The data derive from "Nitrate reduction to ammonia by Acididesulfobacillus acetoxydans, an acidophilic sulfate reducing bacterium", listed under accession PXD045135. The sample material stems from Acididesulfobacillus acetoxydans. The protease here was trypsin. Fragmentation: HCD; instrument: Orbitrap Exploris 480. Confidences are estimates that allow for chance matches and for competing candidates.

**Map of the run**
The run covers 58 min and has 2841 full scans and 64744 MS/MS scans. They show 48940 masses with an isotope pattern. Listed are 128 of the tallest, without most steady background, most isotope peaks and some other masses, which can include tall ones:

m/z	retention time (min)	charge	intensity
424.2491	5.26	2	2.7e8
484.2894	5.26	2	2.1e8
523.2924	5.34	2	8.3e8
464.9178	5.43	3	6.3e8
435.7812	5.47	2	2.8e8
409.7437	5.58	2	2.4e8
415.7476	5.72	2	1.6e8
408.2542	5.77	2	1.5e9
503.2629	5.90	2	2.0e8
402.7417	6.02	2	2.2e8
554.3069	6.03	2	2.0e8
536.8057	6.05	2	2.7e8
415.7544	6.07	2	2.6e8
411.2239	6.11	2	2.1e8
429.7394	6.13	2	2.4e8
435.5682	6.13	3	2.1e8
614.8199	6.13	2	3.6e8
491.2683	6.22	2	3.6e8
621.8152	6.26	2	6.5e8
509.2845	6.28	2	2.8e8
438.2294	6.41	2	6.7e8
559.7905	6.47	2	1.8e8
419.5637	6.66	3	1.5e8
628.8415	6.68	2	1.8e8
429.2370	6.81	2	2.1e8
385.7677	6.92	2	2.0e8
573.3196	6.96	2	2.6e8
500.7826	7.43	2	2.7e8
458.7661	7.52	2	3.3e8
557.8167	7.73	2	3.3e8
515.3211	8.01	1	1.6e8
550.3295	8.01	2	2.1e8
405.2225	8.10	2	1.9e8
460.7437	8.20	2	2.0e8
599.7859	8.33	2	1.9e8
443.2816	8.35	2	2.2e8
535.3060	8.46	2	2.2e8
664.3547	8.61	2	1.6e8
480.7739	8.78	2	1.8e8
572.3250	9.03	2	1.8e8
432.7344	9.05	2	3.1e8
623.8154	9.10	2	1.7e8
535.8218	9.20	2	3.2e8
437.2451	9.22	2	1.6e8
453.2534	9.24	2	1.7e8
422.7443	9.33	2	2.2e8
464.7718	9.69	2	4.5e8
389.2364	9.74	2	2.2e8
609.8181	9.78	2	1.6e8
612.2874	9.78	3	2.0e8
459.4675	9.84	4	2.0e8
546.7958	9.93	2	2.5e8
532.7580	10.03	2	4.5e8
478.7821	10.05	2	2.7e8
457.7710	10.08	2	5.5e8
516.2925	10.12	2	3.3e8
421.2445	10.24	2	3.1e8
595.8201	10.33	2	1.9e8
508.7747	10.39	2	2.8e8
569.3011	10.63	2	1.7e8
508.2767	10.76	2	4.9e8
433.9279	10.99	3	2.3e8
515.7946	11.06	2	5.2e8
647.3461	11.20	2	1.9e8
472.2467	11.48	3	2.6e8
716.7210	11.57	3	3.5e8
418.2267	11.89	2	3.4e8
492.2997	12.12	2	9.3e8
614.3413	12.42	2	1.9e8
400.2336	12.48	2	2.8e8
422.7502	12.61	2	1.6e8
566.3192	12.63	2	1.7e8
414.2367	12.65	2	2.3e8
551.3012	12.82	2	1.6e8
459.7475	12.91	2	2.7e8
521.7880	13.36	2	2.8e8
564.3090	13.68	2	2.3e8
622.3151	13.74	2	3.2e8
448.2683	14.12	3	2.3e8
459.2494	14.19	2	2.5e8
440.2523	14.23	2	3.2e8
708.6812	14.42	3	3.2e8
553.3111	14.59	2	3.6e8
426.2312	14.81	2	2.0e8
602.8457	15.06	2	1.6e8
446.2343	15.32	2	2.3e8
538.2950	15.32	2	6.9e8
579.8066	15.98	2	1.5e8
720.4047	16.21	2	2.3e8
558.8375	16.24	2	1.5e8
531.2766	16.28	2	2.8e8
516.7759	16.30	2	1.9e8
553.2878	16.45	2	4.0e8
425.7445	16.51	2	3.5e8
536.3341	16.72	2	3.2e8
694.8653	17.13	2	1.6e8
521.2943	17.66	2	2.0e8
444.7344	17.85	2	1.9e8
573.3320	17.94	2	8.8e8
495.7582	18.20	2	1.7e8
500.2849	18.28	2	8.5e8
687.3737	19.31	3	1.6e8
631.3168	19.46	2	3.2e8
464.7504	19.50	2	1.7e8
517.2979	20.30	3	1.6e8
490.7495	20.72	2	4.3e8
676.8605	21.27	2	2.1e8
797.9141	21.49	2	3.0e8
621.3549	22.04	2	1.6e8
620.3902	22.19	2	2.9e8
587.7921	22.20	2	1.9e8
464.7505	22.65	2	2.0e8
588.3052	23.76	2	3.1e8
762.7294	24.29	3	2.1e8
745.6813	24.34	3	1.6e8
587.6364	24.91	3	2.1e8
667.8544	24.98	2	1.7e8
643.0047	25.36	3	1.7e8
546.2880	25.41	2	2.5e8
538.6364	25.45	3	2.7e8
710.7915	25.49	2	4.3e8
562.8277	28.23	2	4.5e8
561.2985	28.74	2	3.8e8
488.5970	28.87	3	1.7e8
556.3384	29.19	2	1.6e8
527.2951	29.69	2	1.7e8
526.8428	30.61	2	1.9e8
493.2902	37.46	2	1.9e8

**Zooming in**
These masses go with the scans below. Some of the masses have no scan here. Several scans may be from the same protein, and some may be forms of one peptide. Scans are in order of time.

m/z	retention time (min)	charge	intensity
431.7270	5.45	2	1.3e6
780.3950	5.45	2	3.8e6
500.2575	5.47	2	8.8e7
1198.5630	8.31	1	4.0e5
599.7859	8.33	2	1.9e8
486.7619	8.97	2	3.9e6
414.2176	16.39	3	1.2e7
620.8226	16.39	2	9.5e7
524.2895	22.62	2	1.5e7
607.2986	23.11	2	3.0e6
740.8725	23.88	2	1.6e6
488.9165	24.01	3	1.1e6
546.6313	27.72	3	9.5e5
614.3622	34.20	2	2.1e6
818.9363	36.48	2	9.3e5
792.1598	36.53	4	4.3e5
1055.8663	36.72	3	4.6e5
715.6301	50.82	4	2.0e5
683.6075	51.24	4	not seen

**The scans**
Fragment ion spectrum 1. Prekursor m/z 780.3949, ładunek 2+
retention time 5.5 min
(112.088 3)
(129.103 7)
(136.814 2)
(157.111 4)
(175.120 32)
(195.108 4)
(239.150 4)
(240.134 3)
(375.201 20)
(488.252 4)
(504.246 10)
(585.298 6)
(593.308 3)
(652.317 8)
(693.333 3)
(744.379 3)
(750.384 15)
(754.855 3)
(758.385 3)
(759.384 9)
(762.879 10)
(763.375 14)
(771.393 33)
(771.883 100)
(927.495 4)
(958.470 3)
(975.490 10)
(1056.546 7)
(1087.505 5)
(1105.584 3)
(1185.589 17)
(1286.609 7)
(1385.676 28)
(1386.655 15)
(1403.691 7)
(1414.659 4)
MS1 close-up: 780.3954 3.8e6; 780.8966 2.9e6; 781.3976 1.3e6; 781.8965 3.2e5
Candidates:
  KQAQESVREEAER (99%)
Fragment matches:
771.883 → p-NH3++
771.393 → b7
175.120 → y1
1385.676 → b12
375.201 → y3
1185.589 → b10
975.490 → y8
504.246 → y4
652.317 → y11++
1286.609 → y11-NH3
1056.546 → b9
585.298 → b5
1087.505 → y9-NH3
1414.659 → y12-NH3
488.252 → y8++
239.150 → b2-H2O
927.495 → b8
958.470 → y8-NH3
240.134 → b2-NH3
693.333 → b12++
112.088 → R-NH3 immonium
593.308 → b10++

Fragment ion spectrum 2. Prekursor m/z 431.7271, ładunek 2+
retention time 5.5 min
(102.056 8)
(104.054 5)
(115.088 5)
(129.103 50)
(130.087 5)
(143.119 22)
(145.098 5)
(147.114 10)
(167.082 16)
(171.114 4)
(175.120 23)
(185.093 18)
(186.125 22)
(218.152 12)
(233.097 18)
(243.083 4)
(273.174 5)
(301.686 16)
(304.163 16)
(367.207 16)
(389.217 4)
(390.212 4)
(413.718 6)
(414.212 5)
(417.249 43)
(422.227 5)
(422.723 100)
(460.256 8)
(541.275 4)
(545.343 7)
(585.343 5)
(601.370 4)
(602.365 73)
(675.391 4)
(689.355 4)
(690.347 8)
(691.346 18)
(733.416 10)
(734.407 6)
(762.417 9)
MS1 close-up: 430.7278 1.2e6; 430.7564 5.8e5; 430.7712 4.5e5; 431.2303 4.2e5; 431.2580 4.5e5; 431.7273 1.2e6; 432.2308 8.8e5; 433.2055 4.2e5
Candidates:
  EMGKLER (99%)
Fragment matches:
422.723 → p-H2O++
602.365 → y5
417.249 → y3
175.120 → y1
186.125 → int. GK
233.097 → a2
367.207 → y6++
301.686 → y5++
304.163 → y2
102.056 → a1
545.343 → y4
104.054 → M immonium
273.174 → y4++
585.343 → y5-NH3
243.083 → b2-H2O

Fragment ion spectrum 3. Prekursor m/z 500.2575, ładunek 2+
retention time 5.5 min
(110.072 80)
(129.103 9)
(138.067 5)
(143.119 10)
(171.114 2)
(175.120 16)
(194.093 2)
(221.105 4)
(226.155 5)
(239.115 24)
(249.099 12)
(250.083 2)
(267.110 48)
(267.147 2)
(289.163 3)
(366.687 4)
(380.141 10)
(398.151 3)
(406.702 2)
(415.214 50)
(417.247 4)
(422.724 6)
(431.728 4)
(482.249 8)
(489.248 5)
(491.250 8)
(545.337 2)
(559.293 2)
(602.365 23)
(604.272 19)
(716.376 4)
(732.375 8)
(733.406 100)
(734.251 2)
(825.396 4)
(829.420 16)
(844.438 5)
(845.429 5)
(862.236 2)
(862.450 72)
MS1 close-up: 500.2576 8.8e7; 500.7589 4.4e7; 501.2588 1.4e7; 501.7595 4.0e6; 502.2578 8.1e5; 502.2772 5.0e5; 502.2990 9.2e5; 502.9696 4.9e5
Relative to scan 2, this peptide measures about 137.06 Da heavier. The two peak together, so the shorter may have broken off the longer in the ion source. Recurring here: scan 2's y1, y3 and y5.
Candidates:
  HEMGKLER (99%)
Fragment matches:
733.406 → y6
110.072 → H immonium
862.450 → y7
267.110 → b2
239.115 → a2
602.365 → y5
175.120 → y1
249.099 → b2-H2O
380.141 → b3-H2O
491.250 → p-H2O++
422.724 → y7-H2O++
844.438 → y7-H2O
845.429 → y7-NH3
825.396 → b7
417.247 → y3
431.728 → y7++
716.376 → y6-NH3
398.151 → b3

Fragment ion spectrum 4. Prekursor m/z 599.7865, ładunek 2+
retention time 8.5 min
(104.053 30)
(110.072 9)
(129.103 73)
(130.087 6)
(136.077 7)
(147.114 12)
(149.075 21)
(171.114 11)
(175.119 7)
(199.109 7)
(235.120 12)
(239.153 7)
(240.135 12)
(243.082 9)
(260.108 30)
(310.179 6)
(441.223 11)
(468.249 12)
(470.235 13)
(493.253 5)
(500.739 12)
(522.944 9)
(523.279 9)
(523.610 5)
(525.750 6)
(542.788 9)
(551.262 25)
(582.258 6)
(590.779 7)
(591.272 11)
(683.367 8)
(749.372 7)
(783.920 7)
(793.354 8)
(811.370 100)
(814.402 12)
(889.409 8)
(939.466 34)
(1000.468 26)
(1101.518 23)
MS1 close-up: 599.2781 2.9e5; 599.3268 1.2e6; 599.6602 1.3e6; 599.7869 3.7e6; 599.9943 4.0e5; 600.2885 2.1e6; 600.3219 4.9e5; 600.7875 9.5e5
Candidates:
  MQKPMDASYK (99%)
Fragment matches:
811.370 → y7
129.103 → y1-H2O
939.466 → y8
104.053 → M immonium
260.108 → b2
470.235 → y8++
147.114 → y1
468.249 → y4
591.272 → p-NH3++
243.082 → b2-NH3
793.354 → y7-H2O
590.779 → p-H2O++
136.077 → Y immonium
310.179 → y2
130.087 → y1-NH3
525.750 → y9-NH3++

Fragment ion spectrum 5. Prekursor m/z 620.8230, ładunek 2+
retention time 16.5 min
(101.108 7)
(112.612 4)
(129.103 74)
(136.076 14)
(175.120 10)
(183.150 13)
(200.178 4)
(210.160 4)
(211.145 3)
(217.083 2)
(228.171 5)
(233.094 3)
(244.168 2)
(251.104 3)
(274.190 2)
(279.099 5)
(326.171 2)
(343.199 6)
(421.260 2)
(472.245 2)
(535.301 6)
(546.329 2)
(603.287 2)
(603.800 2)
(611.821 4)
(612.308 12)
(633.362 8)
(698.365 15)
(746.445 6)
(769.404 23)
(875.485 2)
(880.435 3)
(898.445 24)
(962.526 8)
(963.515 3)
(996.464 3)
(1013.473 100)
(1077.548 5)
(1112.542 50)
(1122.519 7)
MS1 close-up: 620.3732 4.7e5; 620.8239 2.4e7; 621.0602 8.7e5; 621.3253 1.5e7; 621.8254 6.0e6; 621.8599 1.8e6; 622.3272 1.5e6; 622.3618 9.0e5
Candidates:
  KVDEAYNFVR (99%)
Fragment matches:
1013.473 → y8
1112.542 → y9
898.445 → y7
769.404 → y6
698.365 → y5
136.076 → Y immonium
612.308 → p-NH3++
175.120 → y1
101.108 → a1
535.301 → y4
343.199 → b3
228.171 → b2
611.821 → p-H2O++
210.160 → b2-H2O
200.178 → a2
211.145 → b2-NH3
880.435 → y7-H2O
274.190 → y2
421.260 → y3
326.171 → b3-NH3
472.245 → b4

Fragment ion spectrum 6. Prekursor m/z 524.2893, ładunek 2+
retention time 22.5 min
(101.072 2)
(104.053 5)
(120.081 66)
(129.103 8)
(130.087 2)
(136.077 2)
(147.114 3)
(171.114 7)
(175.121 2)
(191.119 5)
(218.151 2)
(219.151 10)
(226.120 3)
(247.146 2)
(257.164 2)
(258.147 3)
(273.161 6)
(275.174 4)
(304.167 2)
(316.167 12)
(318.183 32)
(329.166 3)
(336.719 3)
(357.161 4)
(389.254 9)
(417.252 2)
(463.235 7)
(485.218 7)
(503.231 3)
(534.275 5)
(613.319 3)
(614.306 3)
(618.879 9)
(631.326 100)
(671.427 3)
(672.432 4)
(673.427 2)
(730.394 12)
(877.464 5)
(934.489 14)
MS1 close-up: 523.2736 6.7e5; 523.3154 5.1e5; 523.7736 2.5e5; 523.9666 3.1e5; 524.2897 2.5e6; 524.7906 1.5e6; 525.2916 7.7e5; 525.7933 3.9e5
Candidates:
  LGFVPAGMQK (99%)
Fragment matches:
631.326 → y6
120.081 → F immonium
318.183 → b3
934.489 → y9
730.394 → y7
316.167 → y6++
219.151 → int. FV-CO
389.254 → a4
129.103 → y1-H2O
171.114 → b2
485.218 → int. PAGMQ
463.235 → y4
104.053 → M immonium
534.275 → y5
877.464 → y8
357.161 → int. PAGM
275.174 → y2
147.114 → y1
258.147 → y2-NH3
226.120 → int. PAG
247.146 → int. FV
101.072 → Q immonium
304.167 → int. GFV
130.087 → y1-NH3
417.252 → b4
257.164 → y2-H2O

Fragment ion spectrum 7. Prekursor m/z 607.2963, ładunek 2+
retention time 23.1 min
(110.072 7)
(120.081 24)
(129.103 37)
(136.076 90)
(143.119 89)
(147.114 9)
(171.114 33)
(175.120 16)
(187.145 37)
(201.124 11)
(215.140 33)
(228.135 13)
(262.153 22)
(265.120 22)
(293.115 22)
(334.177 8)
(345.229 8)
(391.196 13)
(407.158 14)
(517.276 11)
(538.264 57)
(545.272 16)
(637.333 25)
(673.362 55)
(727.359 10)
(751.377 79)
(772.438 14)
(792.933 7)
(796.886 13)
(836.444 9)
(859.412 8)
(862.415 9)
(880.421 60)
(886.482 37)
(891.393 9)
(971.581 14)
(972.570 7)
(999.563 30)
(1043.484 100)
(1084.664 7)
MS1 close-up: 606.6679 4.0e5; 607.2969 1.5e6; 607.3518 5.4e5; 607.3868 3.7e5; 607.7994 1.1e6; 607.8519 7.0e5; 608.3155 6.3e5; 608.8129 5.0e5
Candidates:
  AVYENVFESR (99%)
Fragment matches:
1043.484 → y8
136.076 → Y immonium
143.119 → a2
751.377 → y6
880.421 → y7
538.264 → y4
171.114 → b2
637.333 → y5
120.081 → F immonium
293.115 → int. YE
262.153 → y2
265.120 → int. YE-CO
175.120 → y1
407.158 → int. YEN
391.196 → y3
862.415 → y7-H2O
334.177 → b3
Looks chimeric with: TIINVGVGDAVR/2 at m/z 607.35, with b2 215.140, y3 345.229, y5 517.276, y7 673.362, y8 772.438, y9 886.482, y10 999.563

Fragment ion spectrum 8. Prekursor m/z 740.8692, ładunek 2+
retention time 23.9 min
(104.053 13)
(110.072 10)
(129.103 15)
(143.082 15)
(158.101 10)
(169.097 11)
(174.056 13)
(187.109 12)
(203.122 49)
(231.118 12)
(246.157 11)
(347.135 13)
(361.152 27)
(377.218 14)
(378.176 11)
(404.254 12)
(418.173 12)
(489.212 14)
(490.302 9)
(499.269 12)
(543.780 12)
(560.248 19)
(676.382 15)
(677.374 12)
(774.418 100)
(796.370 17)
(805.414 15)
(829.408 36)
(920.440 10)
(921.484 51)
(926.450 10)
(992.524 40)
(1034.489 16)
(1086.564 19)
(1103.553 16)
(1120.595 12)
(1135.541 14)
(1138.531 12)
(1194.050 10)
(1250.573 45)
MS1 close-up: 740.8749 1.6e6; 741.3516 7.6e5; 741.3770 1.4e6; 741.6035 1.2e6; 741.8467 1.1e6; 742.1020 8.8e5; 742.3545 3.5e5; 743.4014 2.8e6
Candidates:
  AAW[+31.9898]QAFPSWKEK (90%)
Fragment matches:
774.418 → y6
921.484 → y7
992.524 → y8
361.152 → b3
560.248 → b5
1103.553 → y9-NH3
129.103 → y1-H2O
143.082 → b2
489.212 → b4
347.135 → int. W[+31.9898]Q
418.173 → int. AW[+31.9898]Q
499.269 → int. PSWK
404.254 → y3
1120.595 → y9

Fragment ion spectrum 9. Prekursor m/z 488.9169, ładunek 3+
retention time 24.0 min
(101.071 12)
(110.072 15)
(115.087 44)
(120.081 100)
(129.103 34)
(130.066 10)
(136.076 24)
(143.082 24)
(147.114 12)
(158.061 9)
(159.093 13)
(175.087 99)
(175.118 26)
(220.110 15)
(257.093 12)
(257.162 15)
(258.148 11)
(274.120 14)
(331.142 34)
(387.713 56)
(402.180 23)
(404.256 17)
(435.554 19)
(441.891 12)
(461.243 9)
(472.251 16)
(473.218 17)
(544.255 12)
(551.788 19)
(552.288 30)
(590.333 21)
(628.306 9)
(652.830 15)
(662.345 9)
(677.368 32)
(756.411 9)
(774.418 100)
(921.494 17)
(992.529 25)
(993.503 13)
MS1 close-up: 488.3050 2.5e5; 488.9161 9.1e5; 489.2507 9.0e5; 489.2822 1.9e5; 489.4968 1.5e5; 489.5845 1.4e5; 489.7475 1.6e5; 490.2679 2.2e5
Compared with scan 8, the neutral mass is about 15.99 Da lighter. Recurring here: scan 8's b2, y3, y6, y7 and y8. Moved by the same mass: scan 8's b4 to 473.218, b5 to 544.255.
Candidates:
  AAW[+15.9949]QAFPSWKEK (75%)
  something else (25%)
Fragment matches:
774.418 → y6
120.081 → F immonium
387.713 → y6++
115.087 → a2
331.142 → int. W[+15.9949]Q
129.103 → y1-H2O
677.368 → y5
552.288 → y9-NH3++
992.529 → y8
143.082 → b2
402.180 → int. AW[+15.9949]Q
590.333 → y4
551.788 → y9-H2O++
921.494 → y7
404.256 → y3
473.218 → b4
652.830 → y10-H2O++
274.120 → int. AW[+15.9949]
159.093 → W immonium
544.255 → b5
101.071 → Q immonium
147.114 → y1
258.148 → y2-H2O
756.411 → y6-H2O
461.243 → y7++

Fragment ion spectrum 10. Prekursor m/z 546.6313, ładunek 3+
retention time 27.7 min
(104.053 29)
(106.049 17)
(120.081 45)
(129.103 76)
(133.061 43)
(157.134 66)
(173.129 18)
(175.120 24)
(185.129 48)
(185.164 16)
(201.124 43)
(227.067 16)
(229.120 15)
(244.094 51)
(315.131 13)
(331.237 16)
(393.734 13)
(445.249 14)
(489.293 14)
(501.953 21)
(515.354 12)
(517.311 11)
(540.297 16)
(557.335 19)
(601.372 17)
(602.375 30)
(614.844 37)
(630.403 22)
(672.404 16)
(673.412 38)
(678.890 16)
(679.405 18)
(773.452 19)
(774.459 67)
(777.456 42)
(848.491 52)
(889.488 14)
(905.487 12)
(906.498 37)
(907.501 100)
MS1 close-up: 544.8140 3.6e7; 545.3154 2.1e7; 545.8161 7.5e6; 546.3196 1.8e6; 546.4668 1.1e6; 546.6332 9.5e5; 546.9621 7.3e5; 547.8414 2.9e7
Candidates:
  DLAAEGGTMLFVGTKK (60%)
  something else (40%)
Fragment matches:
129.103 → y1-H2O
120.081 → F immonium
201.124 → a2
906.498 → y8-NH3
104.053 → M immonium
679.405 → y6
229.120 → b2

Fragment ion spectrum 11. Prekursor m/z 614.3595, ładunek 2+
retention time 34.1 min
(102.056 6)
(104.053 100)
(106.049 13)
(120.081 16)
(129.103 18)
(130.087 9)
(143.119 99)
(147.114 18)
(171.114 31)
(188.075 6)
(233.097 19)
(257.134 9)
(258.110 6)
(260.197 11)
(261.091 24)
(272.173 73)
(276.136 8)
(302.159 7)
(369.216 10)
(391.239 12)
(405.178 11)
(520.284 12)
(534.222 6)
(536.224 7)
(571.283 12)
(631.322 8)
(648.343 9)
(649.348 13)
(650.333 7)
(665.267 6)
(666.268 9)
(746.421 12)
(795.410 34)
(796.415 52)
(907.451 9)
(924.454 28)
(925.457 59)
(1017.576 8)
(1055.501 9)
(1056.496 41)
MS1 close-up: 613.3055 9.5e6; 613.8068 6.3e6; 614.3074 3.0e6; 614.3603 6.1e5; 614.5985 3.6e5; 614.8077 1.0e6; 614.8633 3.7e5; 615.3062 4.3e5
Candidates:
  LPSALFVIDPR (90%)
Fragment matches:
272.173 → y2
120.081 → F immonium
746.421 → y6
369.216 → b4
1017.576 → y9
Looks chimeric with: GLMEFQEMLK/2 at m/z 613.30, with y1 147.114, b2 171.114, y2 260.197, y3 391.239, y4 520.284, y5 648.343, y6 795.410, y7 924.454

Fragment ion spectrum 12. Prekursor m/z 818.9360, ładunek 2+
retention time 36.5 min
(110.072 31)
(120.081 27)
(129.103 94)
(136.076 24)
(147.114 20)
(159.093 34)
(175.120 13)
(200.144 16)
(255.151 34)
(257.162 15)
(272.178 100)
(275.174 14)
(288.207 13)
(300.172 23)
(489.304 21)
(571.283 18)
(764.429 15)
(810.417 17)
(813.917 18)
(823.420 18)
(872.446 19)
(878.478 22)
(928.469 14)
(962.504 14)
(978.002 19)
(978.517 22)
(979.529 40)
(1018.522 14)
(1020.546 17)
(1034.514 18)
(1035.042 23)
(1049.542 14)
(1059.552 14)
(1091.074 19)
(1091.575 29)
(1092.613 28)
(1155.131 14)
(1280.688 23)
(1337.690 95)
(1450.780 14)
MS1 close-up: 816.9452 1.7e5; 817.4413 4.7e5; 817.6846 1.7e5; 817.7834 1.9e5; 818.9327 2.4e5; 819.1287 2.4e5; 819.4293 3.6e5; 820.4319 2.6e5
Candidates:
  WLGGMLTNFQTIQK (99%)
Fragment matches:
272.178 → a2
1337.690 → y12
129.103 → y1-H2O
979.529 → y8
159.093 → W immonium
1092.613 → y9
120.081 → F immonium
300.172 → b2
1280.688 → y11
878.478 → y7
489.304 → y4
147.114 → y1
810.417 → p-NH3++
764.429 → y6
257.162 → y2-H2O
275.174 → y2
1450.780 → y13
962.504 → y8-NH3

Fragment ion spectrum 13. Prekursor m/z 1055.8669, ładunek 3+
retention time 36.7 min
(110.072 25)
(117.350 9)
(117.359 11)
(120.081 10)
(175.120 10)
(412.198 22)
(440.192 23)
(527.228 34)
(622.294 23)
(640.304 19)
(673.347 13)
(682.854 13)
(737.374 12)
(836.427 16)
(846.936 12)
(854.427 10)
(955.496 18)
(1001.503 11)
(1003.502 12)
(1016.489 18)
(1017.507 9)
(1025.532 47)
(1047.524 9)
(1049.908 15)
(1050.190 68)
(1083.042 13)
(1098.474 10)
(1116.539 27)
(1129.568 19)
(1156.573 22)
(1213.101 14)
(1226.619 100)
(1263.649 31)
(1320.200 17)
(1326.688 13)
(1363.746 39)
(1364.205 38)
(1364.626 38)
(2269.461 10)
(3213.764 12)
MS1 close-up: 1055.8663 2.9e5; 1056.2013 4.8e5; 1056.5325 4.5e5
Candidates:
  SASGHSITLFDPLFVTEHPLSGSGYGYAVR (90%)
Fragment matches:
1226.619 → y12
1050.190 → p-NH3+++
1025.532 → y19++
527.228 → b6
1263.649 → y23++
1116.539 → b11
110.072 → H immonium
622.294 → b7-H2O
440.192 → b5
1156.573 → y21++
412.198 → a5
640.304 → b7
1129.568 → y11
1016.489 → y10
1320.200 → y24++
836.427 → b9-H2O
1213.101 → y22++
673.347 → y13-H2O++
1083.042 → y20++
1326.688 → b13
737.374 → b14++
846.936 → y16++
1001.503 → b10
854.427 → b9
175.120 → y1
120.081 → F immonium

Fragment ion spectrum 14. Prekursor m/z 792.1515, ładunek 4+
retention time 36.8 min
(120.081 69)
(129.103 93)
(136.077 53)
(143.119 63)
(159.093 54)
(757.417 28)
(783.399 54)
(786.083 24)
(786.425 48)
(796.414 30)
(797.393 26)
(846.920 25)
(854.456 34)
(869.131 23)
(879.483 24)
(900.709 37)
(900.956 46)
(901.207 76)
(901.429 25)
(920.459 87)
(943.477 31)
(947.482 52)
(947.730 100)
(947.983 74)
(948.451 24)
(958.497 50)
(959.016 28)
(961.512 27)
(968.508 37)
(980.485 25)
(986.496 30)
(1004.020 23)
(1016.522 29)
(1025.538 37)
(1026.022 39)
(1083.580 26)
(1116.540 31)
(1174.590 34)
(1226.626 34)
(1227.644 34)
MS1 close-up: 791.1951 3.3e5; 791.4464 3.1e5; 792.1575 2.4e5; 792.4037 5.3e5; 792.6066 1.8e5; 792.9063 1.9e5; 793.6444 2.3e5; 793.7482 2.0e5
Same neutral mass as scan 13, at another charge and at about the same time. The peaks in common include scan 13's b11, y12, y16++ and y19++.
Candidates:
  SASGHSITLFDPLFVTEHPLSGSGYGYAVR (60%)
  something else (40%)
Fragment matches:
920.459 → y17++
120.081 → F immonium
136.077 → Y immonium
1025.538 → y19++
1226.626 → y12
1116.540 → b11
1016.522 → y19-H2O++
797.393 → y15++
846.920 → y16++

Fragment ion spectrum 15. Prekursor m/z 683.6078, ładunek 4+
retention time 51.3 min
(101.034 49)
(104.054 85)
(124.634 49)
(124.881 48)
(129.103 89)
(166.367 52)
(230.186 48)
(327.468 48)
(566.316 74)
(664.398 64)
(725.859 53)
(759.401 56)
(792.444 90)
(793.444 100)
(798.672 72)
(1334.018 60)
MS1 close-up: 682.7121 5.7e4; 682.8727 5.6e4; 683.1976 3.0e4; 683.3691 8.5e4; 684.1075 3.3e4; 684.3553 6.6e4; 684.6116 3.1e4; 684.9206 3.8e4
Candidates:
  KVDEAYNFVRDLAAEGGTMLFVGTK (60%)
  something else (40%)
Fragment matches:
129.103 → y1-H2O
104.054 → M immonium
664.398 → y6
725.859 → b12++

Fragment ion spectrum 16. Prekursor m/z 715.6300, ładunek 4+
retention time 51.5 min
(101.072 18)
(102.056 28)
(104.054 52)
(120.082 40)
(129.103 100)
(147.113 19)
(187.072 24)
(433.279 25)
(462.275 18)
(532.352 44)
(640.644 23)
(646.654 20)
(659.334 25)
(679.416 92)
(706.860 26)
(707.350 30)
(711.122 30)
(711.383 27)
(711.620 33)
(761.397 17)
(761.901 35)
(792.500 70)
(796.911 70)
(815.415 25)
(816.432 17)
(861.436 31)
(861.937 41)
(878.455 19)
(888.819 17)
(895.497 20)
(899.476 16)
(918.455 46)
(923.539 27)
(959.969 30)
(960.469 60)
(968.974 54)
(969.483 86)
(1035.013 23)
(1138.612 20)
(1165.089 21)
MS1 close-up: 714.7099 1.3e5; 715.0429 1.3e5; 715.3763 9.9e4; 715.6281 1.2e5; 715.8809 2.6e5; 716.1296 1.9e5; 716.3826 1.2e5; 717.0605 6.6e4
Candidates:
  KVDEAYNFVRDLAAEGGTMLFVGTKK (90%)
Fragment matches:
129.103 → y1-H2O
679.416 → y6
969.483 → b18++ iso1
796.911 → b14++
792.500 → y7
960.469 → b18-NH3++
968.974 → b18++
104.054 → M immonium
918.455 → b17++
532.352 → y5
861.937 → b15++ iso1
120.082 → F immonium
861.436 → b15++
959.969 → b18-H2O++
711.122 → p-H2O++++
102.056 → E immonium
923.539 → y8
433.279 → y4
187.072 → int. EG
147.113 → y1
462.275 → y8++
761.397 → b13++

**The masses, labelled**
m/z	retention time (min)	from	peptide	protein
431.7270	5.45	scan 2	EMGKLER	rpsB
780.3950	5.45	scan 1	KQAQESVREEAER	rpsB
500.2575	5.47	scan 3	HEMGKLER	rpsB
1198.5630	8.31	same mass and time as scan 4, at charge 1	MQKPMDASYK	Aldehyde dehydrogenase B (A0A8S0WW96)
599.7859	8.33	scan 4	MQKPMDASYK	Aldehyde dehydrogenase B (A0A8S0WW96)
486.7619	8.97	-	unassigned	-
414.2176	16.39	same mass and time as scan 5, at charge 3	KVDEAYNFVR	rpsB
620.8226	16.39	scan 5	KVDEAYNFVR	rpsB
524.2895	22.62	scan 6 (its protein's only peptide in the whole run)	LGFVPAGMQK	Cobalt uptake substrate-specific transmembrane region (A0A8S0W711) (rests on one peptide)
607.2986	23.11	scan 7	AVYENVFESR	surE
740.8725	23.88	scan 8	AAW[+31.9898]QAFPSWKEK	Aldehyde dehydrogenase B (A0A8S0WW96)
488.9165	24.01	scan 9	AAW[+15.9949]QAFPSWKEK (uncertain)	Aldehyde dehydrogenase B (A0A8S0WW96), if the peptide is right
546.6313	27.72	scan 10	DLAAEGGTMLFVGTKK (uncertain)	rpsB, if the peptide is right
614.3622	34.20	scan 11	LPSALFVIDPR	rpsB
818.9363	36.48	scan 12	WLGGMLTNFQTIQK	rpsB
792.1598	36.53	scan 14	SASGHSITLFDPLFVTEHPLSGSGYGYAVR (uncertain)	surE, if the peptide is right
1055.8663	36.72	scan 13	SASGHSITLFDPLFVTEHPLSGSGYGYAVR	surE
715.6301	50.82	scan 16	KVDEAYNFVRDLAAEGGTMLFVGTKK	rpsB
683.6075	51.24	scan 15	KVDEAYNFVRDLAAEGGTMLFVGTK (uncertain)	rpsB, if the peptide is right

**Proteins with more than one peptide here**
- Scans 1, 2, 3, 5, 11, 12 and 16: 7 peptides of Small ribosomal subunit protein uS2 (rpsB, A0A8S0Y3Y4). These scans cover residues 49-86, 96-109, 139-146 and 157-167 of its 244 residues. Scans 10 and 15 may belong here too.
- Scans 4 and 8: 2 peptides of Aldehyde dehydrogenase B (DEACI_0771, A0A8S0WW96). These scans cover residues 1-10 and 54-65 of its 491 residues. Scan 9 may belong here too.
- Scans 7 and 13: 2 peptides of 5'-nucleotidase SurE (surE, A0A8S0WNE9). These scans cover residues 47-76 and 190-199 of its 259 residues. Scan 14 may belong here too.